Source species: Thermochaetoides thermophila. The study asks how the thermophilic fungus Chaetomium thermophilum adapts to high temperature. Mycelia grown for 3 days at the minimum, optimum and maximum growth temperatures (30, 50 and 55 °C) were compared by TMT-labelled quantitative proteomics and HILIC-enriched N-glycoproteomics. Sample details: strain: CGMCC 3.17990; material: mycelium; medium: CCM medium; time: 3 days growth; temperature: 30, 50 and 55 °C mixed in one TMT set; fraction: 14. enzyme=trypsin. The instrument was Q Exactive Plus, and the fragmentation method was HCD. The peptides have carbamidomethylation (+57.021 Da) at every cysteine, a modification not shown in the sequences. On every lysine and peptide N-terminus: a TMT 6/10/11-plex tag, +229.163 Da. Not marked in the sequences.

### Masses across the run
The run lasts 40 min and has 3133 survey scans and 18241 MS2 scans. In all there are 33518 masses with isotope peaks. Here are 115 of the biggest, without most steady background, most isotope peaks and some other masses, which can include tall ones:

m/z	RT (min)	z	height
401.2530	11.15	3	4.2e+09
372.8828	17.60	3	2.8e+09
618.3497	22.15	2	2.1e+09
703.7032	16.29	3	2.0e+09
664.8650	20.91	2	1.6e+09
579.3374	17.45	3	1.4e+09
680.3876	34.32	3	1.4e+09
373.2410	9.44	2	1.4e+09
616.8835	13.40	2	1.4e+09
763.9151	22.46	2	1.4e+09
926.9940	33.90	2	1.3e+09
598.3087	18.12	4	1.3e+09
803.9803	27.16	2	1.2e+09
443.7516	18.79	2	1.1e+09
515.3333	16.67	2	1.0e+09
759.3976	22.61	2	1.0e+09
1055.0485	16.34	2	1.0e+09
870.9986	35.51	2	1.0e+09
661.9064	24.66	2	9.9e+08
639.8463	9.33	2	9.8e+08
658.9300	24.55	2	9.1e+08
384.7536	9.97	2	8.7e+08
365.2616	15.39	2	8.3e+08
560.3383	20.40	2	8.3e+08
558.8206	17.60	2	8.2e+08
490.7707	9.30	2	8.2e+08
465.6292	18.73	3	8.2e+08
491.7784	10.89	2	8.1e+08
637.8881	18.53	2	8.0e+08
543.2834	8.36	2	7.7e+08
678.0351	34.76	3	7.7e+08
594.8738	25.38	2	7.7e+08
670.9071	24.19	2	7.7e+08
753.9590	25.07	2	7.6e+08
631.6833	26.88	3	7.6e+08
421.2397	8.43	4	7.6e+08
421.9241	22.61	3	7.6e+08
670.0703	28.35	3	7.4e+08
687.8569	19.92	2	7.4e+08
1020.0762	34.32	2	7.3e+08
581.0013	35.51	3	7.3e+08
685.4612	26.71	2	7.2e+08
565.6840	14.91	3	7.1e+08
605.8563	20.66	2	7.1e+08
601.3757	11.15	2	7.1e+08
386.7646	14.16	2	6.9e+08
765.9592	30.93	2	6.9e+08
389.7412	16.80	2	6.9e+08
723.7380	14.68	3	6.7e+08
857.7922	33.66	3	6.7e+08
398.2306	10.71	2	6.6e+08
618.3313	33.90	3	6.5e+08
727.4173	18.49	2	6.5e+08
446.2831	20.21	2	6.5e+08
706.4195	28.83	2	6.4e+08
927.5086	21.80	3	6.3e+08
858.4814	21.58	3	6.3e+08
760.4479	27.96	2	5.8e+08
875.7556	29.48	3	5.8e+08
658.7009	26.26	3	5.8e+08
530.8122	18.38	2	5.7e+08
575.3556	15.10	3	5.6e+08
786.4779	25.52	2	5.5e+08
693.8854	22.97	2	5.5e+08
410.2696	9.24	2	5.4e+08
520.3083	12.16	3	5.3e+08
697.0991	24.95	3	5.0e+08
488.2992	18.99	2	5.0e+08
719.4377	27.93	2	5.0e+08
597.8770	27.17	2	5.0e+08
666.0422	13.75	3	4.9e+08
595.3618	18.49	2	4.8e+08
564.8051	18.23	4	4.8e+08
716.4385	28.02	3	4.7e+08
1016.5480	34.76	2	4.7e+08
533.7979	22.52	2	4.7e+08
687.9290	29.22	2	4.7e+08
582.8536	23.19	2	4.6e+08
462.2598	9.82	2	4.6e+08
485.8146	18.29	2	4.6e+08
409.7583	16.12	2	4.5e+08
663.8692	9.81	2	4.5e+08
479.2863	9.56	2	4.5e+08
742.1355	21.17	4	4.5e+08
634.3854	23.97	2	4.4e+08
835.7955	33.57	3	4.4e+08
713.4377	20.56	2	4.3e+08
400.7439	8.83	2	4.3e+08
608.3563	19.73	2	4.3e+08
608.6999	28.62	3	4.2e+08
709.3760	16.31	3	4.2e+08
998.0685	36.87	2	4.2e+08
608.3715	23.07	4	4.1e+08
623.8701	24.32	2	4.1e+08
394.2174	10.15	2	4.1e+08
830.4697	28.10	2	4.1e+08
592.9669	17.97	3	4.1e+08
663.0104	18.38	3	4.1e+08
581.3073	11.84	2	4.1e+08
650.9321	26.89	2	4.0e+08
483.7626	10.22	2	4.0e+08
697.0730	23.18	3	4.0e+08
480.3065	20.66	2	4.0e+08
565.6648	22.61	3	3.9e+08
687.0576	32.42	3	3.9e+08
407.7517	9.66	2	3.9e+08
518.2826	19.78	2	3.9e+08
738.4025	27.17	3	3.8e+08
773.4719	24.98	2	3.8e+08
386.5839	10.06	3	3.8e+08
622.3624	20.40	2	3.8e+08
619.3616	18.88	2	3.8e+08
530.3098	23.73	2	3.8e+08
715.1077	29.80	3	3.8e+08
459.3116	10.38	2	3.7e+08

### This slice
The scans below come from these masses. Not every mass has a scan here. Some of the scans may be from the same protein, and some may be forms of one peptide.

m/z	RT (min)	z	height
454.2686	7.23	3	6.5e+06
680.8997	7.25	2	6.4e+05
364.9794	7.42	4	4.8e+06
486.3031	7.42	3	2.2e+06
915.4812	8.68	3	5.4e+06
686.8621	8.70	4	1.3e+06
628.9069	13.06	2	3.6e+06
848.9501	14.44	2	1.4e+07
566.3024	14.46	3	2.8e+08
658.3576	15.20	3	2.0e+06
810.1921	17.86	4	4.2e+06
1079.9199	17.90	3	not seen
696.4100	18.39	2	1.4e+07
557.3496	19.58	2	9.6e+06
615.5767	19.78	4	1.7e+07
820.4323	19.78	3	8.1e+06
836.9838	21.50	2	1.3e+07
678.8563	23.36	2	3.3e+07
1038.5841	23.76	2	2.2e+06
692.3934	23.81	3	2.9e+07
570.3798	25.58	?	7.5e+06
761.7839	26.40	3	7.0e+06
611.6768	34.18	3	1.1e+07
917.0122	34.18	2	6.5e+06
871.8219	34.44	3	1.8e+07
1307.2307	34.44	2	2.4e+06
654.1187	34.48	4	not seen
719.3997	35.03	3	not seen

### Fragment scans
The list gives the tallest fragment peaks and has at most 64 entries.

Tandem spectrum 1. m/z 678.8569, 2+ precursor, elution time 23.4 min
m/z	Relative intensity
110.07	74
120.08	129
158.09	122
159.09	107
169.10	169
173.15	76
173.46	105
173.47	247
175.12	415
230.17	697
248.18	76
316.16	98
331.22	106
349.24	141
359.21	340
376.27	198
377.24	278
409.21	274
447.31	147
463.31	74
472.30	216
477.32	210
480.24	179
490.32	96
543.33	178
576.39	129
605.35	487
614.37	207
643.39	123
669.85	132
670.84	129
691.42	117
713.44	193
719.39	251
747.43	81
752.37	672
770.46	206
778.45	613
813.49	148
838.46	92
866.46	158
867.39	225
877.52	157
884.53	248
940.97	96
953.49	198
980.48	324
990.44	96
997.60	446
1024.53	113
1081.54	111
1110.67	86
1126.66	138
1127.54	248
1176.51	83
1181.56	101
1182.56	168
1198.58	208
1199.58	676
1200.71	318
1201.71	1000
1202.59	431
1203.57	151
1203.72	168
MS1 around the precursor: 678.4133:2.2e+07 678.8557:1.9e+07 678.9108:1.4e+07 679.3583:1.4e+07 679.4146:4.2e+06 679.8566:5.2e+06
Shortlist:
1. FIDNFSAGTR (0.99)
From: Phosphopantothenate-cysteine ligase-like protein (CTHT_0012610, G0S176, Chaetomium thermophilum)
Peak annotations: 120.08 = immonium F, 158.09 = y1-NH3+, 175.12 = y1+, 230.17 = whole tag, 316.16 = y3-NH3+, 349.24 = a1+, 377.24 = b1+, 490.32 = b2+, 605.35 = b3+, 669.85 = prec-H2O++, 719.39 = b4+, 752.37 = y7+, 838.46 = a5+, 866.46 = b5+, 867.39 = y8+, 953.49 = b6+, 980.48 = y9+, 1024.53 = b7+, 1081.54 = b8+
Probably mixed in: EIAAVGLGGIAR/2 at m/z 678.41, with 472.30 = b2+, 543.33 = b3+, 614.37 = b4+, 643.39 = y7+, 713.44 = b5+, 770.46 = b6+, 813.49 = y9+, 884.53 = y10+, 1110.67 = b10+

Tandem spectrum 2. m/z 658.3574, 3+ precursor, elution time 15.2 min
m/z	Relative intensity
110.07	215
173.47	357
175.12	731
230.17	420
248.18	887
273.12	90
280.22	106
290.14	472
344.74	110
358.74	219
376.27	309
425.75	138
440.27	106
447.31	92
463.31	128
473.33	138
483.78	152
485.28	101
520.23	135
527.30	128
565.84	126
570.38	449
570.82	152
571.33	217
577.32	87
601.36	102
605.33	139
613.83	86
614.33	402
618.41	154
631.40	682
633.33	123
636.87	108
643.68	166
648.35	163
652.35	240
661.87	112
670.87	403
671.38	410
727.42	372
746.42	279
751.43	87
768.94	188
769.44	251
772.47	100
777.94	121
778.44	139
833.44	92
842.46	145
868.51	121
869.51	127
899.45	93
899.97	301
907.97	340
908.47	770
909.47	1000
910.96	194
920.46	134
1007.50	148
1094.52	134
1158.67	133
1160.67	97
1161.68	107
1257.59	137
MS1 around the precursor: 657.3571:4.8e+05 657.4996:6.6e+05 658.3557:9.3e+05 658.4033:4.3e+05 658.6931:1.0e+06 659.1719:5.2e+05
Shortlist:
1. KEYSSSSLITEDR (0.99)
From: Phosphoglycerate mutase-like protein (CTHT_0035340, G0S6R6, Chaetomium thermophilum)
Peak annotations: 175.12 = y1+, 230.17 = whole tag, 273.12 = y2-NH3+, 290.14 = y2+, 358.74 = b2++, 440.27 = b3++, 483.78 = b4++, 520.23 = y4+, 527.30 = b5++, 570.82 = b6++, 605.33 = b7-H2O++, 614.33 = b7++, 652.35 = prec-H2O+++, 661.87 = b8-H2O++, 670.87 = b8++, 671.38 = b8++ isotope, 727.42 = b9++, 768.94 = b10-H2O++, 769.44 = b10-H2O++ isotope, 777.94 = b10++, 778.44 = b10++ isotope, 833.44 = y7+, 842.46 = b11++, 899.97 = b12++, 920.46 = y8+, 1007.50 = y9+, 1094.52 = y10+, 1257.59 = y11+

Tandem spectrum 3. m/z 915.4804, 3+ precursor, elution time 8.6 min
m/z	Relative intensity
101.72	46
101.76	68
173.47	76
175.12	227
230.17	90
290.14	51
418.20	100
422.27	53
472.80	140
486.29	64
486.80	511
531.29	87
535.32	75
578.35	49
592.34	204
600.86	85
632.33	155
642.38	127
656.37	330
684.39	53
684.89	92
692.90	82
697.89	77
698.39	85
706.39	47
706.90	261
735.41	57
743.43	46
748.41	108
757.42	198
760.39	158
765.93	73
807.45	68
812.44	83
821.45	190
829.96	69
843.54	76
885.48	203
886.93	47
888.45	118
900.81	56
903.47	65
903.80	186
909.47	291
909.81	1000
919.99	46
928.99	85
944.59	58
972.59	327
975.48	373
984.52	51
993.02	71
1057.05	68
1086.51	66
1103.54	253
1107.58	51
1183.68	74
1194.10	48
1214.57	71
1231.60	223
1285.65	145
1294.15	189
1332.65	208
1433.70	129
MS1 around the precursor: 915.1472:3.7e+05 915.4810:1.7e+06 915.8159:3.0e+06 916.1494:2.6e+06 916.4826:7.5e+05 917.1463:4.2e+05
Shortlist:
1. QKQEPNQTTQQSQQTLQDR (0.99)
From: Uncharacterized protein (CTHT_0011520, G0S0W9, Chaetomium thermophilum)
Peak annotations: 175.12 = y1+, 230.17 = whole tag, 290.14 = y2+, 418.20 = y3+, 422.27 = b3++, 486.80 = b4++, 531.29 = y4+, 535.32 = b5++, 592.34 = b6++, 632.33 = y5+, 656.37 = b7++, 697.89 = b8-H2O++, 698.39 = b8-H2O++ isotope, 706.90 = b8++, 748.41 = b9-H2O++, 757.42 = b9++, 760.39 = y6+, 812.44 = b10-H2O++, 821.45 = b10++, 843.54 = b3+, 885.48 = b11++, 886.93 = y15++, 888.45 = y7+, 909.47 = prec-H2O+++, 909.81 = prec-NH3+++, 919.99 = b12-H2O++, 928.99 = b12++, 944.59 = a4+, 972.59 = b4+, 975.48 = y8+, 993.02 = b13++, 1057.05 = b14++, 1086.51 = y9-NH3+, 1103.54 = y9+, 1107.58 = b15++, 1183.68 = b6+, 1194.10 = y18++, 1214.57 = y10-NH3+, 1231.60 = y10+, 1285.65 = b18++, 1332.65 = y11+, 1433.70 = y12+

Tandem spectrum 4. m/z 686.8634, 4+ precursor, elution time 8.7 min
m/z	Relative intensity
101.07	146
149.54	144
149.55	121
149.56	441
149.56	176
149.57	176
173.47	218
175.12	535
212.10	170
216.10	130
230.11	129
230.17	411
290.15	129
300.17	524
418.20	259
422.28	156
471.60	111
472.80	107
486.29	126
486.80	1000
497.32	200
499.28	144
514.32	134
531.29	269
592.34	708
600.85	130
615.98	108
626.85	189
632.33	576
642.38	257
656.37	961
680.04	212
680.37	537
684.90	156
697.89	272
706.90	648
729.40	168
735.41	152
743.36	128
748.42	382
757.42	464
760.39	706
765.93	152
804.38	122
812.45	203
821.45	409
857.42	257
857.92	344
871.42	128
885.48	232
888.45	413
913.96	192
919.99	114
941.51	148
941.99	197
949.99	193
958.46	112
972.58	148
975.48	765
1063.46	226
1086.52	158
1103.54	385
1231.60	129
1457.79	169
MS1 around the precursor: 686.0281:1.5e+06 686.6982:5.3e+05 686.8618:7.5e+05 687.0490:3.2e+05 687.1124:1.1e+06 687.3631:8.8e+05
The same neutral mass as scan 3, in a different charge state and at about the same time. The peaks in common include scan 3's y3+, y4+, y5+, y6+, y7+, y8+, y9+ and y10+.
Shortlist:
1. QKQEPNQTTQQSQQTLQDR (0.99)
From: Uncharacterized protein (CTHT_0011520, G0S0W9, Chaetomium thermophilum)
Peak annotations: 101.07 = immonium Q, 175.12 = y1+, 212.10 = int(PN), 216.10 = int(QS), 230.11 = int(QT), 230.17 = whole tag, 290.15 = y2+, 418.20 = y3+, 422.28 = b3++, 486.80 = b4++, 531.29 = y4+, 592.34 = b6++, 632.33 = y5+, 656.37 = b7++, 697.89 = b8-H2O++, 706.90 = b8++, 748.42 = b9-H2O++, 757.42 = b9++, 760.39 = y6+, 812.45 = b10-H2O++, 821.45 = b10++, 885.48 = b11++, 888.45 = y7+, 919.99 = b12-H2O++, 958.46 = y8-NH3+, 972.58 = b4+, 975.48 = y8+, 1086.52 = y9-NH3+, 1103.54 = y9+, 1231.60 = y10+

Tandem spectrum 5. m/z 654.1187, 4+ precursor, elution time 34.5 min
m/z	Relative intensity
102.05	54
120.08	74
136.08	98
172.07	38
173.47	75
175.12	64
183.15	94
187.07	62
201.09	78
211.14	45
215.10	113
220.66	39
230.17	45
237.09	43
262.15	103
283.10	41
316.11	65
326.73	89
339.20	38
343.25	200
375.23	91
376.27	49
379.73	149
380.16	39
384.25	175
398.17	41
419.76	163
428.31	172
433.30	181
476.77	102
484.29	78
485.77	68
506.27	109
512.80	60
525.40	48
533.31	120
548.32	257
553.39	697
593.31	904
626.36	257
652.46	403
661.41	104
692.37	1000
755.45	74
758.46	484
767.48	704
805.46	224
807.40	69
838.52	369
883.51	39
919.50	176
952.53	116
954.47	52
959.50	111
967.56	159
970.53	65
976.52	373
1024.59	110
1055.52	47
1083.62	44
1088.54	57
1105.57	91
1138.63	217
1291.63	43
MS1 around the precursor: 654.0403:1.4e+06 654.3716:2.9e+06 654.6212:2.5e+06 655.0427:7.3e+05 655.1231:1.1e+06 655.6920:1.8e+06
Shortlist:
1. VVPETQSIYSFYLVPLDGK (0.99)
From: nitric oxide dioxygenase (CTHT_0058780, G0SCY1, Chaetomium thermophilum)
Peak annotations: 102.05 = immonium E, 120.08 = immonium F, 136.08 = immonium Y, 230.17 = whole tag, 376.27 = y1+, 379.73 = y5++, 428.31 = b2+, 433.30 = y2+, 548.32 = y3+, 661.41 = y4+, 755.45 = b5+, 758.46 = y5+, 883.51 = b6+, 952.53 = b7-H2O+, 970.53 = b7+, 1083.62 = b8+

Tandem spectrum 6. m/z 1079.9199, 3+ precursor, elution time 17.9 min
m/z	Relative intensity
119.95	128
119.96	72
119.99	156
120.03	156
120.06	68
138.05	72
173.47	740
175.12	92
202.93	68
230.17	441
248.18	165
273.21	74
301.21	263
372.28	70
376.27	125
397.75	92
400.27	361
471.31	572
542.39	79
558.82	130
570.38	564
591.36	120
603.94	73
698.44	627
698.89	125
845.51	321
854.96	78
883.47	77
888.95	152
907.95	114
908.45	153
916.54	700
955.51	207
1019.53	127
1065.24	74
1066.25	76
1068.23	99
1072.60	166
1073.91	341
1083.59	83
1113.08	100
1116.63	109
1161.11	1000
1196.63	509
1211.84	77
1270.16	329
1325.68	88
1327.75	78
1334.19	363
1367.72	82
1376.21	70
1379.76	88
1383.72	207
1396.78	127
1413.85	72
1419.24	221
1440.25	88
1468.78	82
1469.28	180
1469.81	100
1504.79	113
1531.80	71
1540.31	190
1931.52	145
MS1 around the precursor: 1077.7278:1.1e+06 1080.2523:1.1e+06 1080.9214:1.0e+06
Shortlist:
1. AVAVQFAPSVQGSGPSQPARPQQQSQK at M+1 (0.99)
From: Uncharacterized protein (CTHT_0011520, G0S0W9, Chaetomium thermophilum)
Peak annotations: 230.17 = whole tag, 273.21 = a1+, 301.21 = b1+, 372.28 = a2+, 376.27 = y1+, 400.27 = b2+, 471.31 = b3+, 542.39 = a4+, 570.38 = b4+, 591.36 = y3+, 698.44 = b5+, 698.89 = y10++, 845.51 = b6+, 854.96 = y13++, 883.47 = y14++, 916.54 = b7+, 955.51 = y16++, 1019.53 = y17++, 1072.60 = y7+, 1073.91 = prec-NH3+++, 1083.59 = b9-NH3+, 1161.11 = y20++, 1196.63 = y21++, 1270.16 = y22++, 1325.68 = y23-NH3++, 1327.75 = b11+, 1334.19 = y23++, 1379.76 = y10-NH3+, 1383.72 = y24++, 1396.78 = y10+, 1419.24 = y25++, 1468.78 = y26++, 1469.28 = y26++ isotope

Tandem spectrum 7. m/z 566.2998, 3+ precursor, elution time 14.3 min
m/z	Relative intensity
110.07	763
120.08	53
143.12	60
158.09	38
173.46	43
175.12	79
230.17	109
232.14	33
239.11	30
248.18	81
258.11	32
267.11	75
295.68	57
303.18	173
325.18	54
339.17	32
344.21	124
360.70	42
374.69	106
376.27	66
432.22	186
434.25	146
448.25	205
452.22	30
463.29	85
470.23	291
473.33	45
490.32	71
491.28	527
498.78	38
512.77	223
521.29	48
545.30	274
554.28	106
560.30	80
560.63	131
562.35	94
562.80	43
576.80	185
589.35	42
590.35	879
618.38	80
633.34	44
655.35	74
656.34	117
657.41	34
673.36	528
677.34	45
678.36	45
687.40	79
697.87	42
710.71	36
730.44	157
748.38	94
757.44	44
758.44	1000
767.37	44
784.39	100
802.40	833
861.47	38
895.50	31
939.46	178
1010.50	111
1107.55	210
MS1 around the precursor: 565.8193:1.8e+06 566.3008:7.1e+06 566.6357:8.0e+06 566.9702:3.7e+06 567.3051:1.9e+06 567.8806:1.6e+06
Shortlist:
1. NFVPAHEQIEAGR (0.99)
From: Formate dehydrogenase (FDH, G0SGU4, Chaetomium thermophilum)
Peak annotations: 110.07 = immonium H, 120.08 = immonium F, 158.09 = y1-NH3+, 175.12 = y1+, 230.17 = whole tag, 232.14 = y2+, 239.11 = int(HE-CO), 258.11 = int(EQ), 267.11 = int(HE), 303.18 = y3+, 344.21 = b1+, 432.22 = y4+, 448.25 = b6++, 463.29 = a2+, 470.23 = y8++, 491.28 = b2+, 512.77 = b7++, 545.30 = y5+, 554.28 = y10++, 560.30 = prec-H2O+++, 560.63 = prec-NH3+++, 562.35 = a3+, 576.80 = b8++, 590.35 = b3+, 633.34 = b9++, 655.35 = y6-H2O+, 656.34 = y6-NH3+, 673.36 = y6+, 677.34 = y12++, 687.40 = b4+, 697.87 = b10++, 730.44 = a5+, 758.44 = b5+, 784.39 = y7-H2O+, 802.40 = y7+, 895.50 = b6+, 939.46 = y8+, 1010.50 = y9+, 1107.55 = y10+

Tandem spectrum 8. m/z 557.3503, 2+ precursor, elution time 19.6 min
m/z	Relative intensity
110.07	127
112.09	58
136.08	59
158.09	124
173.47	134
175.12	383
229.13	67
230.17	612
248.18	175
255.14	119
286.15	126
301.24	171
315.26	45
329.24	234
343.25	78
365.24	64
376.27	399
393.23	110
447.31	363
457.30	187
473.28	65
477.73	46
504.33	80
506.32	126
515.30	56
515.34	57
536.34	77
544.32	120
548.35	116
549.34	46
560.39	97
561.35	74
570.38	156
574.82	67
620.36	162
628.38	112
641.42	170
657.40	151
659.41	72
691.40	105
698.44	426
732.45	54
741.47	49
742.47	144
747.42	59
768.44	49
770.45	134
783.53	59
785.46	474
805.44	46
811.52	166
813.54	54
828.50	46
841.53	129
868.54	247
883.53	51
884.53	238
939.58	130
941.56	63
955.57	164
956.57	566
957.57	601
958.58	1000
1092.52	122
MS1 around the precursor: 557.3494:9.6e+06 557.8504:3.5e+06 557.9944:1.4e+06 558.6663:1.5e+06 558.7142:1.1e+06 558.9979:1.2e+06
Shortlist:
1. VQLAGLGAR (0.99)
From: Aminomethyltransferase (CTHT_0009890, G0S0G0, Chaetomium thermophilum)
Peak annotations: 112.09 = immonium R-NH3, 158.09 = y1-NH3+, 175.12 = y1+, 229.13 = y2-NH3+, 230.17 = whole tag, 286.15 = y3-NH3+, 301.24 = a1+, 329.24 = b1+, 393.23 = y8++, 457.30 = b2+, 473.28 = y5+, 544.32 = y6+, 548.35 = prec-H2O++, 570.38 = b3+, 641.42 = b4+, 657.40 = y7+, 698.44 = b5+, 768.44 = y8-NH3+, 783.53 = a6+, 785.46 = y8+, 811.52 = b6+, 868.54 = b7+, 939.58 = b8+

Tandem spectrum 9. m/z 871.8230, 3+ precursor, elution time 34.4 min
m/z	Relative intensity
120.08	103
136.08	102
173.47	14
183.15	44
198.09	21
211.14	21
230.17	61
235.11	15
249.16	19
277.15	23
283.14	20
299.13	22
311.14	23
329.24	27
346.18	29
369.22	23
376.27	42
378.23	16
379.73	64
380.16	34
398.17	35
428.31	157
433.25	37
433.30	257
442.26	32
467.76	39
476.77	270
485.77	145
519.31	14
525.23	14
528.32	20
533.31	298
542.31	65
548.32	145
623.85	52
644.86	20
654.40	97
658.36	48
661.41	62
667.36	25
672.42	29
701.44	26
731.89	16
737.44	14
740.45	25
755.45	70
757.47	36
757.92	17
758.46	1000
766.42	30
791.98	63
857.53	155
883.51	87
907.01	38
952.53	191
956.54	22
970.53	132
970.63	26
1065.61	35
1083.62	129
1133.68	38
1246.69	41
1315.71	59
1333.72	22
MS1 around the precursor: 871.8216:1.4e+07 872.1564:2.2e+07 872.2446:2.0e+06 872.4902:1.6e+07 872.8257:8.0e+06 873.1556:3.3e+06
The same neutral mass as scan 5, in a different charge state and at about the same time. Shared peaks include that scan's b6+, b8+, y1+, y2+, y3+, y4+, y5+ and y5++.
Shortlist:
1. VVPETQSIYSFYLVPLDGK (0.99)
From: nitric oxide dioxygenase (CTHT_0058780, G0SCY1, Chaetomium thermophilum)
Peak annotations: 120.08 = immonium F, 136.08 = immonium Y, 183.15 = int(PL-CO), 211.14 = int(PL), 230.17 = whole tag, 235.11 = int(SF), 249.16 = int(IY-CO), 277.15 = int(IY), 283.14 = int(FY-CO), 311.14 = int(FY), 329.24 = b1+, 376.27 = y1+, 379.73 = y5++, 380.16 = int(YSF-H2O), 398.17 = int(YSF), 428.31 = b2+, 433.30 = y2+, 548.32 = y3+, 654.40 = b4+, 661.41 = y4+, 737.44 = b5-H2O+, 740.45 = y5-H2O+, 755.45 = b5+, 758.46 = y5+, 857.53 = y6+, 883.51 = b6+, 952.53 = b7-H2O+, 1065.61 = b8-H2O+, 1083.62 = b8+, 1133.68 = y8+, 1246.69 = b9+, 1315.71 = b10-H2O+, 1333.72 = b10+

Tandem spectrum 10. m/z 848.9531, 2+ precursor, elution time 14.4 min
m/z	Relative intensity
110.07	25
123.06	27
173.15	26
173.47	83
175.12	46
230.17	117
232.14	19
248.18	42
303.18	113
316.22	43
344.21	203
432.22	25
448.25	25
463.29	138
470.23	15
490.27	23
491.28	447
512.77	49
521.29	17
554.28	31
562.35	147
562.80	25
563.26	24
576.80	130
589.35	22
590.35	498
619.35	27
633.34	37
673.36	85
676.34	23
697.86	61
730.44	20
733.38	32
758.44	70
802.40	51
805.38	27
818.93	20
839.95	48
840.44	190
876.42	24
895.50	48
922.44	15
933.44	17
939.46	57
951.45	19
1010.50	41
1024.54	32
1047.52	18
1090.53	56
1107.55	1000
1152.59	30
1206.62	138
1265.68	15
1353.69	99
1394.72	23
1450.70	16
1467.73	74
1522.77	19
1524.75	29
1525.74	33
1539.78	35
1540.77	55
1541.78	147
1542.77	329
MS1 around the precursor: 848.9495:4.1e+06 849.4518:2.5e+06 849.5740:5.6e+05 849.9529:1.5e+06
Same neutral mass as scan 7, at another charge and at about the same time. Shared peaks include that scan's y4+, y6+, y7+, y8+, y8++, y9+, y10+ and y10++.
Shortlist:
1. NFVPAHEQIEAGR (0.99)
From: Formate dehydrogenase (FDH, G0SGU4, Chaetomium thermophilum)
Peak annotations: 110.07 = immonium H, 175.12 = y1+, 230.17 = whole tag, 232.14 = y2+, 303.18 = y3+, 316.22 = a1+, 344.21 = b1+, 432.22 = y4+, 448.25 = b6++, 463.29 = a2+, 470.23 = y8++, 491.28 = b2+, 512.77 = b7++, 554.28 = y10++, 562.35 = a3+, 563.26 = int(PAHEQ), 576.80 = b8++, 590.35 = b3+, 633.34 = b9++, 673.36 = y6+, 676.34 = int(PAHEQI), 697.86 = b10++, 730.44 = a5+, 733.38 = b11++, 758.44 = b5+, 802.40 = y7+, 839.95 = prec-H2O++, 840.44 = prec-NH3++, 895.50 = b6+, 922.44 = y8-NH3+, 939.46 = y8+, 1010.50 = y9+, 1024.54 = b7+, 1090.53 = y10-NH3+, 1107.55 = y10+, 1152.59 = b8+, 1206.62 = y11+, 1265.68 = b9+, 1353.69 = y12+, 1394.72 = b10+, 1522.77 = b12+

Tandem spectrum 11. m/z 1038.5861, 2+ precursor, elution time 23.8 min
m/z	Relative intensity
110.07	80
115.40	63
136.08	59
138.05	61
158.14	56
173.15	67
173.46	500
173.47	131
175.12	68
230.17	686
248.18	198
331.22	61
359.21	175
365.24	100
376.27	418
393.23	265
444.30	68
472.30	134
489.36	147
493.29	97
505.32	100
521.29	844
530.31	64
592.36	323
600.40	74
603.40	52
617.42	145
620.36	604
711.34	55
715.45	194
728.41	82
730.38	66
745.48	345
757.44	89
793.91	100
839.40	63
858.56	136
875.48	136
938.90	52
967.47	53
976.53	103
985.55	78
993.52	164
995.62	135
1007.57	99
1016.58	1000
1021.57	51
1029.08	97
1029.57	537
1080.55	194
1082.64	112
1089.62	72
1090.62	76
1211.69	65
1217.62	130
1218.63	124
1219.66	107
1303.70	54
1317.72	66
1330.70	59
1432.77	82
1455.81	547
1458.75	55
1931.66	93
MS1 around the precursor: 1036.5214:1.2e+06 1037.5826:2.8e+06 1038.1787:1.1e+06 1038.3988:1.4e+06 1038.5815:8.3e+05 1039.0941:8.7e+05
Shortlist:
1. YQVPFESHIQQLK at M+1 (0.99)
From: nitric oxide dioxygenase (CTHT_0058780, G0SCY1, Chaetomium thermophilum)
Peak annotations: 110.07 = immonium H, 136.08 = immonium Y, 230.17 = whole tag, 365.24 = a1+, 376.27 = y1+, 393.23 = b1+, 489.36 = y2+, 493.29 = a2+, 521.29 = b2+, 592.36 = a3+, 600.40 = y3-NH3+, 617.42 = y3+, 620.36 = b3+, 711.34 = int(PFESHI), 728.41 = y10++, 745.48 = y4+, 793.91 = b11++, 858.56 = y5+, 993.52 = b6+, 995.62 = y6+, 1029.08 = prec-H2O++, 1029.57 = prec-NH3++, 1080.55 = b7+, 1082.64 = y7+, 1211.69 = y8+, 1217.62 = b8+, 1330.70 = b9+, 1455.81 = y10+, 1458.75 = b10+

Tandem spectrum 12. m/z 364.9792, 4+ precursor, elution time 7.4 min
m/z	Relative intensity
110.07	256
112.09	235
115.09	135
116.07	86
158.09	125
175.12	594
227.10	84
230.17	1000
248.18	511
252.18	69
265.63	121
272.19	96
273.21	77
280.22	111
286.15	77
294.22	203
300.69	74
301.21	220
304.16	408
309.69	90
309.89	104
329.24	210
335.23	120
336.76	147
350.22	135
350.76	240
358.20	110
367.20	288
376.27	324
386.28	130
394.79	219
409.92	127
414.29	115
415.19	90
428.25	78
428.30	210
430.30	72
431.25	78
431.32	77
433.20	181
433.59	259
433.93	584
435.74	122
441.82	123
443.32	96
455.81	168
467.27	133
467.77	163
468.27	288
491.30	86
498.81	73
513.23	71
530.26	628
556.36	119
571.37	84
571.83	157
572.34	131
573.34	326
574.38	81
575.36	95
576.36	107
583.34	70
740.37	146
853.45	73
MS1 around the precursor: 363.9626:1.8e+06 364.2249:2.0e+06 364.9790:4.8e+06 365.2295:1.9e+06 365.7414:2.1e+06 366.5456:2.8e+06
Shortlist:
1. KIARPEER (0.99)
From: RNA polymerase II-associated protein RBA50 (CTHT_0017290, G0S2H9, Chaetomium thermophilum)
Peak annotations: 112.09 = immonium R-NH3, 158.09 = y1-NH3+, 175.12 = y1+, 230.17 = whole tag, 265.63 = y4++, 286.15 = y2-H2O+, 294.22 = b1++, 304.16 = y2+, 309.89 = b4+++, 350.76 = b2++, 386.28 = b3++, 415.19 = y3-H2O+, 433.20 = y3+, 435.74 = y7++, 455.81 = b4-NH3++, 513.23 = y4-NH3+, 530.26 = y4+, 740.37 = y6-NH3+, 853.45 = y7-NH3+

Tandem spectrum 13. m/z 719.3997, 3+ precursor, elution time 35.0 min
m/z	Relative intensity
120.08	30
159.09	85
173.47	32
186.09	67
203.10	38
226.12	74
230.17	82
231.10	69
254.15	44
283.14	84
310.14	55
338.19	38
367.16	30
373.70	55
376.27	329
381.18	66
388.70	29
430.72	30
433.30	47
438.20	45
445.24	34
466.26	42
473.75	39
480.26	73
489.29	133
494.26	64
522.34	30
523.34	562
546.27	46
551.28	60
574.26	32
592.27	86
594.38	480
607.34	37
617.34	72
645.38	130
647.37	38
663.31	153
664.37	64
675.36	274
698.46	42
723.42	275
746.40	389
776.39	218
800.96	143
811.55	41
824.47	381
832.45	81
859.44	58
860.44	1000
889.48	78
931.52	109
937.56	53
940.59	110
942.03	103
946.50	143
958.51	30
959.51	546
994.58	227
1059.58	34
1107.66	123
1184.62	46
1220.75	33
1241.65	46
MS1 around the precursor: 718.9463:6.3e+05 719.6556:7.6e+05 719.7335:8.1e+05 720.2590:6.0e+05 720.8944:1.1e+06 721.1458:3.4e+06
Shortlist:
1. IIEILEWEAGQPDGK (0.40)
2. something unlisted (0.60)
From: RNA polymerase II-associated protein RBA50 (CTHT_0017290, G0S2H9, Chaetomium thermophilum), if the peptide is right
Peak annotations: 159.09 = immonium W, 230.17 = whole tag, 376.27 = y1+, 433.30 = y2+, 645.38 = y4+, 698.46 = b4+, 811.55 = b5+, 940.59 = b6+

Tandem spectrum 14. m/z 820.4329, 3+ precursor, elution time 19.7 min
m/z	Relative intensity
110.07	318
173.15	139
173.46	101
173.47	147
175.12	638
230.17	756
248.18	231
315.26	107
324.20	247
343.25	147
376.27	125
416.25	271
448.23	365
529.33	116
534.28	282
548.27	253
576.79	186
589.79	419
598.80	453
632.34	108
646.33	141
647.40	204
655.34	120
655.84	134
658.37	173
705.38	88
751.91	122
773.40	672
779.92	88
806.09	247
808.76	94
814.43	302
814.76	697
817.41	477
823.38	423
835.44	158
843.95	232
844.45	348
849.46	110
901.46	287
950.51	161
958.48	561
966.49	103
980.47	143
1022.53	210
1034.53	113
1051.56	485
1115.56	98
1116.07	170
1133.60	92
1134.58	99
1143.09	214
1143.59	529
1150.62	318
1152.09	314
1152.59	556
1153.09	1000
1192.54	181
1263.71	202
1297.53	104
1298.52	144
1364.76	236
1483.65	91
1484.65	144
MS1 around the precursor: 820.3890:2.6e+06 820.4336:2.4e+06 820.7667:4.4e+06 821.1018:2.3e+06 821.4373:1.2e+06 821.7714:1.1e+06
Shortlist:
1. WLEDQGHTLVTTSDKDR (0.99)
From: Formate dehydrogenase (FDH, G0SGU4, Chaetomium thermophilum)
Peak annotations: 110.07 = immonium H, 175.12 = y1+, 230.17 = whole tag, 324.20 = y3++, 416.25 = b1+, 529.33 = b2+, 548.27 = b7++, 589.79 = b8-H2O++, 598.80 = b8++, 646.33 = b9-H2O++, 647.40 = y3+, 655.34 = b9++, 655.84 = b9++ isotope, 658.37 = b3+, 773.40 = b4+, 779.92 = y12++, 814.43 = prec-H2O+++, 814.76 = prec-NH3+++, 835.44 = y13-NH3++, 843.95 = y13++, 844.45 = y13++ isotope, 849.46 = y5+, 901.46 = b5+, 950.51 = y6+, 958.48 = b6+, 1022.53 = y16++, 1034.53 = y7-NH3+, 1051.56 = y7+, 1133.60 = y8-NH3+, 1134.58 = b16-NH3++, 1143.09 = b16++, 1143.59 = b16++ isotope, 1150.62 = y8+, 1263.71 = y9+, 1364.76 = y10+

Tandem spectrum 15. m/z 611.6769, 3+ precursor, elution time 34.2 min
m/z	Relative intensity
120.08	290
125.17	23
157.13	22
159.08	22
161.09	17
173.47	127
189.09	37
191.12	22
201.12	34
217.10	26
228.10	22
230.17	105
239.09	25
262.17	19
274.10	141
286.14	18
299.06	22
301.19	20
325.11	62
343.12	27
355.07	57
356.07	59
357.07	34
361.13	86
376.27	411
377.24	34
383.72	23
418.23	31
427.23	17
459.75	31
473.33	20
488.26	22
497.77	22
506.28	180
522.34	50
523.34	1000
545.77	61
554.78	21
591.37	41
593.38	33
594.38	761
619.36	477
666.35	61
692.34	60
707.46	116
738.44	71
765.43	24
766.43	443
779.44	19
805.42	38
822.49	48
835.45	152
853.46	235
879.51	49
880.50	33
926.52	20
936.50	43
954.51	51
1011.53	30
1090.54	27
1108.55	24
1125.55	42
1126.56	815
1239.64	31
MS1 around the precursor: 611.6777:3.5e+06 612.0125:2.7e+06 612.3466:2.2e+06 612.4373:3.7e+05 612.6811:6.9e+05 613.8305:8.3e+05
Shortlist:
1. FELFSTGDLAFK (0.99)
From: nitric oxide dioxygenase (CTHT_0058780, G0SCY1, Chaetomium thermophilum)
Peak annotations: 120.08 = immonium F, 159.08 = int(TG), 161.09 = int(ST-CO), 189.09 = int(ST), 230.17 = whole tag, 262.17 = y2++, 274.10 = int(TGD), 286.14 = int(GDL), 361.13 = int(STGD), 376.27 = y1+, 377.24 = b1+, 506.28 = b2+, 523.34 = y2+, 591.37 = a3+, 594.38 = y3+, 619.36 = b3+, 707.46 = y4+, 738.44 = a4+, 766.43 = b4+, 822.49 = y5+, 835.45 = b5-H2O+, 853.46 = b5+, 879.51 = y6+, 926.52 = a6+, 936.50 = b6-H2O+, 954.51 = b6+, 1011.53 = b7+, 1108.55 = b8-H2O+, 1126.56 = b8+, 1239.64 = b9+
Probably mixed in: FGEEIFTIGGTYLR/3 at m/z 611.33, with 666.35 = y6+, 692.34 = b4+, 779.44 = y7+, 805.42 = b5+

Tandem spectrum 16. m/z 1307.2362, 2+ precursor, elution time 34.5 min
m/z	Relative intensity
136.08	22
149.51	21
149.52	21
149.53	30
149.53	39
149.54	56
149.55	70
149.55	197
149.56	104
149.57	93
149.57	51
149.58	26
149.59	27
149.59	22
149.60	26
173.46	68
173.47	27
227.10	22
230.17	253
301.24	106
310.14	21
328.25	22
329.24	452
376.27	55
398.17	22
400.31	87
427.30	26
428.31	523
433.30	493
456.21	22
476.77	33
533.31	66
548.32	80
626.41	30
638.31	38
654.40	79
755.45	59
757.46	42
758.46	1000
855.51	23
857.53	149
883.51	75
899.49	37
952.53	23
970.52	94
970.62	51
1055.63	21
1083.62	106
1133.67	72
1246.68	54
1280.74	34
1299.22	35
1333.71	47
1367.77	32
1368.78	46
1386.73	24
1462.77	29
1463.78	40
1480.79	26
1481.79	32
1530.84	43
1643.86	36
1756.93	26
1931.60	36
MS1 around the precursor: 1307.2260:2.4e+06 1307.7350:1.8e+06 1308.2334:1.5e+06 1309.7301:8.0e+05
The same neutral mass as scan 9, in a different charge state and at about the same time. Recurring here: that scan's b9+, b10+, y1+, y2+, y3+, y5+, y6+ and y8+.
Shortlist:
1. VVPETQSIYSFYLVPLDGK (0.90)
From: nitric oxide dioxygenase (CTHT_0058780, G0SCY1, Chaetomium thermophilum)
Peak annotations: 136.08 = immonium Y, 227.10 = int(PE), 230.17 = whole tag, 301.24 = a1+, 329.24 = b1+, 376.27 = y1+, 398.17 = int(YSF), 400.31 = a2+, 428.31 = b2+, 433.30 = y2+, 456.21 = int(PETQ), 548.32 = y3+, 626.41 = a4+, 654.40 = b4+, 755.45 = b5+, 758.46 = y5+, 855.51 = a6+, 857.53 = y6+, 883.51 = b6+, 952.53 = b7-H2O+, 970.62 = y7+, 1055.63 = a8+, 1083.62 = b8+, 1133.67 = y8+, 1246.68 = b9+, 1280.74 = y9+, 1333.71 = b10+, 1367.77 = y10+, 1368.78 = y10+ isotope, 1462.77 = b11-H2O+, 1463.78 = b11-H2O+ isotope, 1480.79 = b11+, 1481.79 = b11+ isotope, 1530.84 = y11+, 1643.86 = b12+, 1756.93 = b13+

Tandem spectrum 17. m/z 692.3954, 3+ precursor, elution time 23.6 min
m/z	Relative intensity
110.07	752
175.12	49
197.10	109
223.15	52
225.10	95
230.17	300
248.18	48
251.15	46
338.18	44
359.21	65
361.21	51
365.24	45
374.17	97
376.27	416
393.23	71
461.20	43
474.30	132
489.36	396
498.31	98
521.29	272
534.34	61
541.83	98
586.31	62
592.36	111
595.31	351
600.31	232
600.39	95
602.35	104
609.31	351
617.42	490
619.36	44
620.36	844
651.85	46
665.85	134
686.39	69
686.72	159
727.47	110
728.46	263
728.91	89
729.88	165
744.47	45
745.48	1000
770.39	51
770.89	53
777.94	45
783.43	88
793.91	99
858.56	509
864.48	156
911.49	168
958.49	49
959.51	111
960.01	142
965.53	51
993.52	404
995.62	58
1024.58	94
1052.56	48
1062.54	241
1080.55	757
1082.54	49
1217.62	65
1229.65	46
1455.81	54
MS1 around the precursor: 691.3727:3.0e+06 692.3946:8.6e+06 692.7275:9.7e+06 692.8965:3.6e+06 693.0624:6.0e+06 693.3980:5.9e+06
Shortlist:
1. YQVPFESHIQQLK (0.99)
From: nitric oxide dioxygenase (CTHT_0058780, G0SCY1, Chaetomium thermophilum)
Peak annotations: 110.07 = immonium H, 197.10 = int(SH-CO), 223.15 = int(HI-CO), 225.10 = int(SH), 230.17 = whole tag, 251.15 = int(HI), 338.18 = int(SHI), 365.24 = a1+, 374.17 = int(PFE), 376.27 = y1+, 393.23 = b1+, 461.20 = int(PFES), 489.36 = y2+, 498.31 = y6++, 521.29 = b2+, 541.83 = y7++, 592.36 = a3+, 600.31 = b8-H2O++, 600.39 = y3-NH3+, 602.35 = b3-H2O+, 609.31 = b8++, 617.42 = y3+, 620.36 = b3+, 665.85 = b9++, 686.39 = prec-H2O+++, 686.72 = prec-NH3+++, 727.47 = y4-H2O+, 729.88 = b10++, 745.48 = y4+, 777.94 = y11++, 793.91 = b11++, 858.56 = y5+, 864.48 = b5+, 965.53 = a6+, 993.52 = b6+, 995.62 = y6+, 1052.56 = a7+, 1062.54 = b7-H2O+, 1080.55 = b7+, 1217.62 = b8+, 1455.81 = y10+

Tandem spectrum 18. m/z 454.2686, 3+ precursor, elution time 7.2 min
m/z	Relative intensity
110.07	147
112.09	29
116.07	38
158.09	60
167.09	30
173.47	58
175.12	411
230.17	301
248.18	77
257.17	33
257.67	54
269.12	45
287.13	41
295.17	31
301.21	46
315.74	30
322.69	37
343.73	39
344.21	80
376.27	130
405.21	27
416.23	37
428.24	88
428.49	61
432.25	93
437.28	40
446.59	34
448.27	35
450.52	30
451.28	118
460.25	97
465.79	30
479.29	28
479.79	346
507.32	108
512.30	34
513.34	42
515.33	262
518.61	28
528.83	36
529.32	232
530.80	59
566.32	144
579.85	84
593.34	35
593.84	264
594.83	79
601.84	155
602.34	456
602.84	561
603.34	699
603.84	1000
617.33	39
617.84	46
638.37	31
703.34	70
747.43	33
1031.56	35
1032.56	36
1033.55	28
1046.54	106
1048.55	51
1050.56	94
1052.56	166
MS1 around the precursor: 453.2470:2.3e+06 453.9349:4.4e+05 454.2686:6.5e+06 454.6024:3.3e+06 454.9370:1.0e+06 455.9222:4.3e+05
Shortlist:
1. AKGGEGVER (0.99)
From: Aminomethyltransferase (CTHT_0009890, G0S0G0, Chaetomium thermophilum)
Peak annotations: 112.09 = immonium R-NH3, 158.09 = y1-NH3+, 175.12 = y1+, 230.17 = whole tag, 287.13 = y2-NH3+, 301.21 = b1+, 448.27 = prec-H2O+++, 451.28 = b5++, 460.25 = y4+, 479.79 = b6++, 529.32 = b7++, 530.80 = y8++, 593.84 = b8++, 703.34 = y7+

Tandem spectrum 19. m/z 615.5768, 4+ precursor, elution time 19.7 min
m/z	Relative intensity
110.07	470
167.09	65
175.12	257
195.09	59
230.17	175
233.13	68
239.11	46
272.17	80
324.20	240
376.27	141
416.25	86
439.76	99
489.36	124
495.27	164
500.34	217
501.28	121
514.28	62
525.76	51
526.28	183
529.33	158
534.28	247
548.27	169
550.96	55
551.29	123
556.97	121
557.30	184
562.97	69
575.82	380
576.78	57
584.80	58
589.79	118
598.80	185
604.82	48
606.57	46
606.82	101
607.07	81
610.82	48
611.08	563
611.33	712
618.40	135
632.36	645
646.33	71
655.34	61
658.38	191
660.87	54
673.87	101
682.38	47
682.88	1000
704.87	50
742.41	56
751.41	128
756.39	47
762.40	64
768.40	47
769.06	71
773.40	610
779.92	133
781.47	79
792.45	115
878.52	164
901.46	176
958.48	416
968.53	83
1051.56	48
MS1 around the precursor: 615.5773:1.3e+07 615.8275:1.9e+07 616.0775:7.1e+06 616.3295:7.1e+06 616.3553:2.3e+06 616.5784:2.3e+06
Same neutral mass as scan 14, in a different charge state and at about the same time. Recurring here: that scan's b6+, b7++, b8++, b9++, y1+, y3++, y7+ and y12++.
Shortlist:
1. WLEDQGHTLVTTSDKDR (0.99)
From: Formate dehydrogenase (FDH, G0SGU4, Chaetomium thermophilum)
Peak annotations: 110.07 = immonium H, 167.09 = int(GH-CO), 175.12 = y1+, 195.09 = int(GH), 230.17 = whole tag, 239.11 = int(HT), 324.20 = y3++, 416.25 = b1+, 501.28 = y11+++, 526.28 = y7++, 529.33 = b2+, 548.27 = b7++, 562.97 = y13+++, 575.82 = y8++, 589.79 = b8-H2O++, 598.80 = b8++, 611.08 = prec-H2O++++, 611.33 = prec-NH3++++, 632.36 = y9++, 646.33 = b9-H2O++, 655.34 = b9++, 658.38 = b3+, 673.87 = y10-H2O++, 682.88 = y10++, 704.87 = b10++, 742.41 = y11-H2O++, 751.41 = y11++, 762.40 = b16+++, 773.40 = b4+, 779.92 = y12++, 901.46 = b5+, 958.48 = b6+, 1051.56 = y7+

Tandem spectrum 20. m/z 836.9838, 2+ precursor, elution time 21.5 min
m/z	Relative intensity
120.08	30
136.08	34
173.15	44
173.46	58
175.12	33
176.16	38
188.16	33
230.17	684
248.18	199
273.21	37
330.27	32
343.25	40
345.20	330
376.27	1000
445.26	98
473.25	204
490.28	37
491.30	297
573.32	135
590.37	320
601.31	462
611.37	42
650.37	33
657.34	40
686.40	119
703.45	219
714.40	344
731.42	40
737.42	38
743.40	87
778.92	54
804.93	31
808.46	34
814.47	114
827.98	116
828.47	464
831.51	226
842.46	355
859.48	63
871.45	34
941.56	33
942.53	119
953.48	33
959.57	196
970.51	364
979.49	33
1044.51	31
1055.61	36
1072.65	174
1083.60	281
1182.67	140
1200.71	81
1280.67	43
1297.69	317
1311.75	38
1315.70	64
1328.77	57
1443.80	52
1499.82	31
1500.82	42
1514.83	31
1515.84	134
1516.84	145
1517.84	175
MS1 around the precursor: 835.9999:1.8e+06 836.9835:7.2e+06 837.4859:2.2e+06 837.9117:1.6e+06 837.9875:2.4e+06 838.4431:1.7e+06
Shortlist:
1. DQQLQQIVDK (0.99)
From: Calcineurin subunit B (CTHT_0067720, G0SGV6, Chaetomium thermophilum)
Peak annotations: 230.17 = whole tag, 345.20 = b1+, 376.27 = y1+, 445.26 = a2+, 473.25 = b2+, 491.30 = y2+, 573.32 = a3+, 590.37 = y3+, 601.31 = b3+, 686.40 = a4+, 703.45 = y4+, 714.40 = b4+, 827.98 = prec-H2O++, 828.47 = prec-NH3++, 831.51 = y5+, 842.46 = b5+, 941.56 = y6-H2O+, 953.48 = b6-NH3+, 959.57 = y6+, 970.51 = b6+, 1055.61 = a7+, 1072.65 = y7+, 1083.60 = b7+, 1182.67 = b8+, 1200.71 = y8+, 1280.67 = b9-NH3+, 1297.69 = b9+, 1311.75 = y9-NH3+, 1328.77 = y9+

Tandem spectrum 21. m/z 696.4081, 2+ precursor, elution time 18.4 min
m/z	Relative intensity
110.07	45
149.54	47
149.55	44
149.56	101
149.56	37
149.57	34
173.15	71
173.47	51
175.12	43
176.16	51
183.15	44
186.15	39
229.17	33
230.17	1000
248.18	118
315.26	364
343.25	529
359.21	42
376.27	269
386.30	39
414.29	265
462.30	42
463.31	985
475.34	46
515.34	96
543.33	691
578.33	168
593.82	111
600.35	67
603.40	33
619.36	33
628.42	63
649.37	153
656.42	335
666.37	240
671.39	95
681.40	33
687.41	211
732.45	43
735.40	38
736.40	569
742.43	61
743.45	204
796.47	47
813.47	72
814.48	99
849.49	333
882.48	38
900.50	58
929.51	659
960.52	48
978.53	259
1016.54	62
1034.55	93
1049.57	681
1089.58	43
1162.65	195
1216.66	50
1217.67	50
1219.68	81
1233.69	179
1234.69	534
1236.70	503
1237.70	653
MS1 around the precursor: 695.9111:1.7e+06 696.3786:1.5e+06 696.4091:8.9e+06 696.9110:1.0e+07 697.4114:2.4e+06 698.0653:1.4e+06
Shortlist:
1. IAEISADSK (0.99)
From: Phosphoglycerate mutase-like protein (CTHT_0035340, G0S6R6, Chaetomium thermophilum)
Peak annotations: 230.17 = whole tag, 315.26 = a1+, 343.25 = b1+, 376.27 = y1+, 386.30 = a2+, 414.29 = b2+, 463.31 = y2+, 515.34 = a3+, 543.33 = b3+, 578.33 = y3+, 628.42 = a4+, 649.37 = y4+, 656.42 = b4+, 687.41 = prec-H2O++, 736.40 = y5+, 743.45 = b5+, 796.47 = b6-H2O+, 814.48 = b6+, 849.49 = y6+, 929.51 = b7+, 960.52 = y7-H2O+, 978.53 = y7+, 1016.54 = b8+, 1049.57 = y8+
Probably mixed in: SSPVAAASPPEMEQVK/3 at m/z 696.05, with 475.34 = y2+, 600.35 = b4+, 603.40 = y3+, 671.39 = b5+, 732.45 = y4+, 742.43 = b6+, 813.47 = b7+, 900.50 = b8+, 1089.58 = y7+

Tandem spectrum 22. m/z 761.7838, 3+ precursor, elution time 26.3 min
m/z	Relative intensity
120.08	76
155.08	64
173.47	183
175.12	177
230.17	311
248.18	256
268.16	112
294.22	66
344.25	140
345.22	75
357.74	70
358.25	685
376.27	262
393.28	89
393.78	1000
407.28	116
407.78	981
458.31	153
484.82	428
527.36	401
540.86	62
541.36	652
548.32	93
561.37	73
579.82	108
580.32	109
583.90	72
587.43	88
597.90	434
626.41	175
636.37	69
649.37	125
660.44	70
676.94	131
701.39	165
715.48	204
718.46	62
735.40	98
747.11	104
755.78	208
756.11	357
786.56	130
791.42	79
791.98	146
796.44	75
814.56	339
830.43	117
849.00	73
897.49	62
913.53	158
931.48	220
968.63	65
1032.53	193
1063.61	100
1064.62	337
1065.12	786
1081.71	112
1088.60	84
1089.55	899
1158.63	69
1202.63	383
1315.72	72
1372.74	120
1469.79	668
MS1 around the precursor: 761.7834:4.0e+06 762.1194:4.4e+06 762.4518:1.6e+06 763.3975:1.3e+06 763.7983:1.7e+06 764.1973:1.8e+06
Shortlist:
1. KQVPGLLGTTENELGLR (0.99)
From: Formate dehydrogenase (FDH, G0SGU4, Chaetomium thermophilum)
Peak annotations: 155.08 = int(PG), 175.12 = y1+, 230.17 = whole tag, 268.16 = int(PGL), 294.22 = b1++, 345.22 = y3+, 358.25 = b2++, 407.78 = b3++, 458.31 = y4+, 484.82 = b5++, 541.36 = b6++, 587.43 = b1+, 597.90 = b7++, 626.41 = b8++, 676.94 = b9++, 701.39 = y6+, 715.48 = b2+, 718.46 = b10-H2O++, 735.40 = y14++, 755.78 = prec-H2O+++, 756.11 = prec-NH3+++, 786.56 = a3+, 791.98 = b11++, 814.56 = b3+, 830.43 = y7+, 849.00 = b12++, 913.53 = b13++, 931.48 = y8+, 968.63 = b5+, 1032.53 = y9+, 1081.71 = b6+, 1089.55 = y10+, 1202.63 = y11+, 1315.72 = y12+, 1372.74 = y13+, 1469.79 = y14+

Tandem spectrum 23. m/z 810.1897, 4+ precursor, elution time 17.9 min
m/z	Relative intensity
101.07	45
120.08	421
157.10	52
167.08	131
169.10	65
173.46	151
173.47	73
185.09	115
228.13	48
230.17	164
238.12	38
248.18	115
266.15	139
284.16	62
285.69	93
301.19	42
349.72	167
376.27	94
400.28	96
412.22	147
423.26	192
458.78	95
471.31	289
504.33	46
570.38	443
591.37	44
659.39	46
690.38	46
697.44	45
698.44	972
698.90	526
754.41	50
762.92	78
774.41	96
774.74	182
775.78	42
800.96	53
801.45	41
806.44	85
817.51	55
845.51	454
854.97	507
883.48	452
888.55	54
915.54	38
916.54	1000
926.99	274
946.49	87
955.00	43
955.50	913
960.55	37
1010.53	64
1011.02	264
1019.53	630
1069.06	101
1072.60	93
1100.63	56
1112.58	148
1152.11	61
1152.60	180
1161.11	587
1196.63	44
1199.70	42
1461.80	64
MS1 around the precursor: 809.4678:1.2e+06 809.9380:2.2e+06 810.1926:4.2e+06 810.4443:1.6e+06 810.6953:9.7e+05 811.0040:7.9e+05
Shortlist:
1. AVAVQFAPSVQGSGPSQPARPQQQSQK at M+1 (0.99)
From: Uncharacterized protein (CTHT_0011520, G0S0W9, Chaetomium thermophilum)
Peak annotations: 101.07 = immonium Q, 120.08 = immonium F, 157.10 = int(PS-CO), 167.08 = int(PS-H2O), 169.10 = int(AP), 185.09 = int(PS), 228.13 = int(VQ), 230.17 = whole tag, 266.15 = int(PSV-H2O), 284.16 = int(PSV), 376.27 = y1+, 400.28 = b2+, 412.22 = int(PSVQ), 471.31 = b3+, 504.33 = y2+, 570.38 = b4+, 591.37 = y3+, 690.38 = y10-NH3++, 698.44 = b5+, 698.90 = y10++, 754.41 = y11-NH3++, 762.92 = y11++, 774.41 = y20+++, 774.74 = y20+++ isotope, 806.44 = y12++, 817.51 = a6+, 845.51 = b6+, 854.97 = y13++, 883.48 = y14++, 888.55 = a7+, 916.54 = b7+, 926.99 = y15++, 946.49 = y25+++, 955.50 = y16++, 1010.53 = y17-H2O++, 1011.02 = y17-NH3++, 1019.53 = y17++, 1069.06 = y18++, 1072.60 = y7+, 1100.63 = b9+, 1112.58 = y19++, 1152.11 = y20-H2O++, 1152.60 = y20-NH3++, 1161.11 = y20++, 1196.63 = y21++, 1199.70 = b10+

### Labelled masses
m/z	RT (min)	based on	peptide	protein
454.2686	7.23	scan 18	AKGGEGVER	Aminomethyltransferase (G0S0G0)
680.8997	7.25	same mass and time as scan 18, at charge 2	AKGGEGVER	Aminomethyltransferase (G0S0G0)
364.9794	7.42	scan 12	KIARPEER	RNA polymerase II-associated protein RBA50 (G0S2H9)
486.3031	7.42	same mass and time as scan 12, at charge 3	KIARPEER	RNA polymerase II-associated protein RBA50 (G0S2H9)
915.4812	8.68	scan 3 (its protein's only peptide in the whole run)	QKQEPNQTTQQSQQTLQDR	Uncharacterized protein (G0S0W9) (rests on one peptide)
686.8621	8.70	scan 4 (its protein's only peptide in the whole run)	QKQEPNQTTQQSQQTLQDR	Uncharacterized protein (G0S0W9) (rests on one peptide)
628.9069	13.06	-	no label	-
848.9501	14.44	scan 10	NFVPAHEQIEAGR	FDH
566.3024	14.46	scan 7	NFVPAHEQIEAGR	FDH
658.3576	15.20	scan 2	KEYSSSSLITEDR	Phosphoglycerate mutase-like protein (G0S6R6)
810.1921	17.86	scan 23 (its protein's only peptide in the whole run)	AVAVQFAPSVQGSGPSQPARPQQQSQK at M+1	Uncharacterized protein (G0S0W9) (rests on one peptide)
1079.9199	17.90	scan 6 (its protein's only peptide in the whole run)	AVAVQFAPSVQGSGPSQPARPQQQSQK at M+1	Uncharacterized protein (G0S0W9) (rests on one peptide)
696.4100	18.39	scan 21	IAEISADSK	Phosphoglycerate mutase-like protein (G0S6R6)
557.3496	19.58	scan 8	VQLAGLGAR	Aminomethyltransferase (G0S0G0)
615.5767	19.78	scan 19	WLEDQGHTLVTTSDKDR	FDH
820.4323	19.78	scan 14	WLEDQGHTLVTTSDKDR	FDH
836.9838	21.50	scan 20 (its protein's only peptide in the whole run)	DQQLQQIVDK	Calcineurin subunit B (G0SGV6) (rests on one peptide)
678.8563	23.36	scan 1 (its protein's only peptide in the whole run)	FIDNFSAGTR	Phosphopantothenate-cysteine ligase-like protein (G0S176) (rests on one peptide)
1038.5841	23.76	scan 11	YQVPFESHIQQLK at M+1	nitric oxide dioxygenase (G0SCY1)
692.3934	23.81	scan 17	YQVPFESHIQQLK	nitric oxide dioxygenase (G0SCY1)
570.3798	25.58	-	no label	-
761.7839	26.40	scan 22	KQVPGLLGTTENELGLR	FDH
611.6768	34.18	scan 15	FELFSTGDLAFK	nitric oxide dioxygenase (G0SCY1)
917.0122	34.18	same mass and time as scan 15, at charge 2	FELFSTGDLAFK	nitric oxide dioxygenase (G0SCY1)
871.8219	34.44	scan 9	VVPETQSIYSFYLVPLDGK	nitric oxide dioxygenase (G0SCY1)
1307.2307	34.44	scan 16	VVPETQSIYSFYLVPLDGK	nitric oxide dioxygenase (G0SCY1)
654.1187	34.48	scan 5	VVPETQSIYSFYLVPLDGK	nitric oxide dioxygenase (G0SCY1)
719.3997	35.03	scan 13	IIEILEWEAGQPDGK (only a guess)	RNA polymerase II-associated protein RBA50 (G0S2H9), if the peptide is right

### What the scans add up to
- Scans 2 and 21: 2 peptides of Phosphoglycerate mutase-like protein (CTHT_0035340, G0S6R6, Chaetomium thermophilum). These scans cover residues 567-579 and 583-591 of its 641 residues.
- Scans 3, 4, 6 and 23: 2 peptides of Uncharacterized protein (CTHT_0011520, G0S0W9, Chaetomium thermophilum). These scans cover residues 357-375 and 1361-1387 of its 1990 residues.
- Scans 5, 9, 11, 15, 16 and 17: 3 peptides of nitric oxide dioxygenase (CTHT_0058780, G0SCY1, Chaetomium thermophilum). These scans cover residues 159-177, 312-324 and 402-413 of its 414 residues.
- Scans 7, 10, 14, 19 and 22: 3 peptides of Formate dehydrogenase (FDH, G0SGU4, Chaetomium thermophilum). These scans cover residues 16-32, 34-50 and 138-150 of its 370 residues.
- Scans 8 and 18: 2 peptides of Aminomethyltransferase (CTHT_0009890, G0S0G0, Chaetomium thermophilum). These scans cover residues 322-330 and 386-394 of its 481 residues.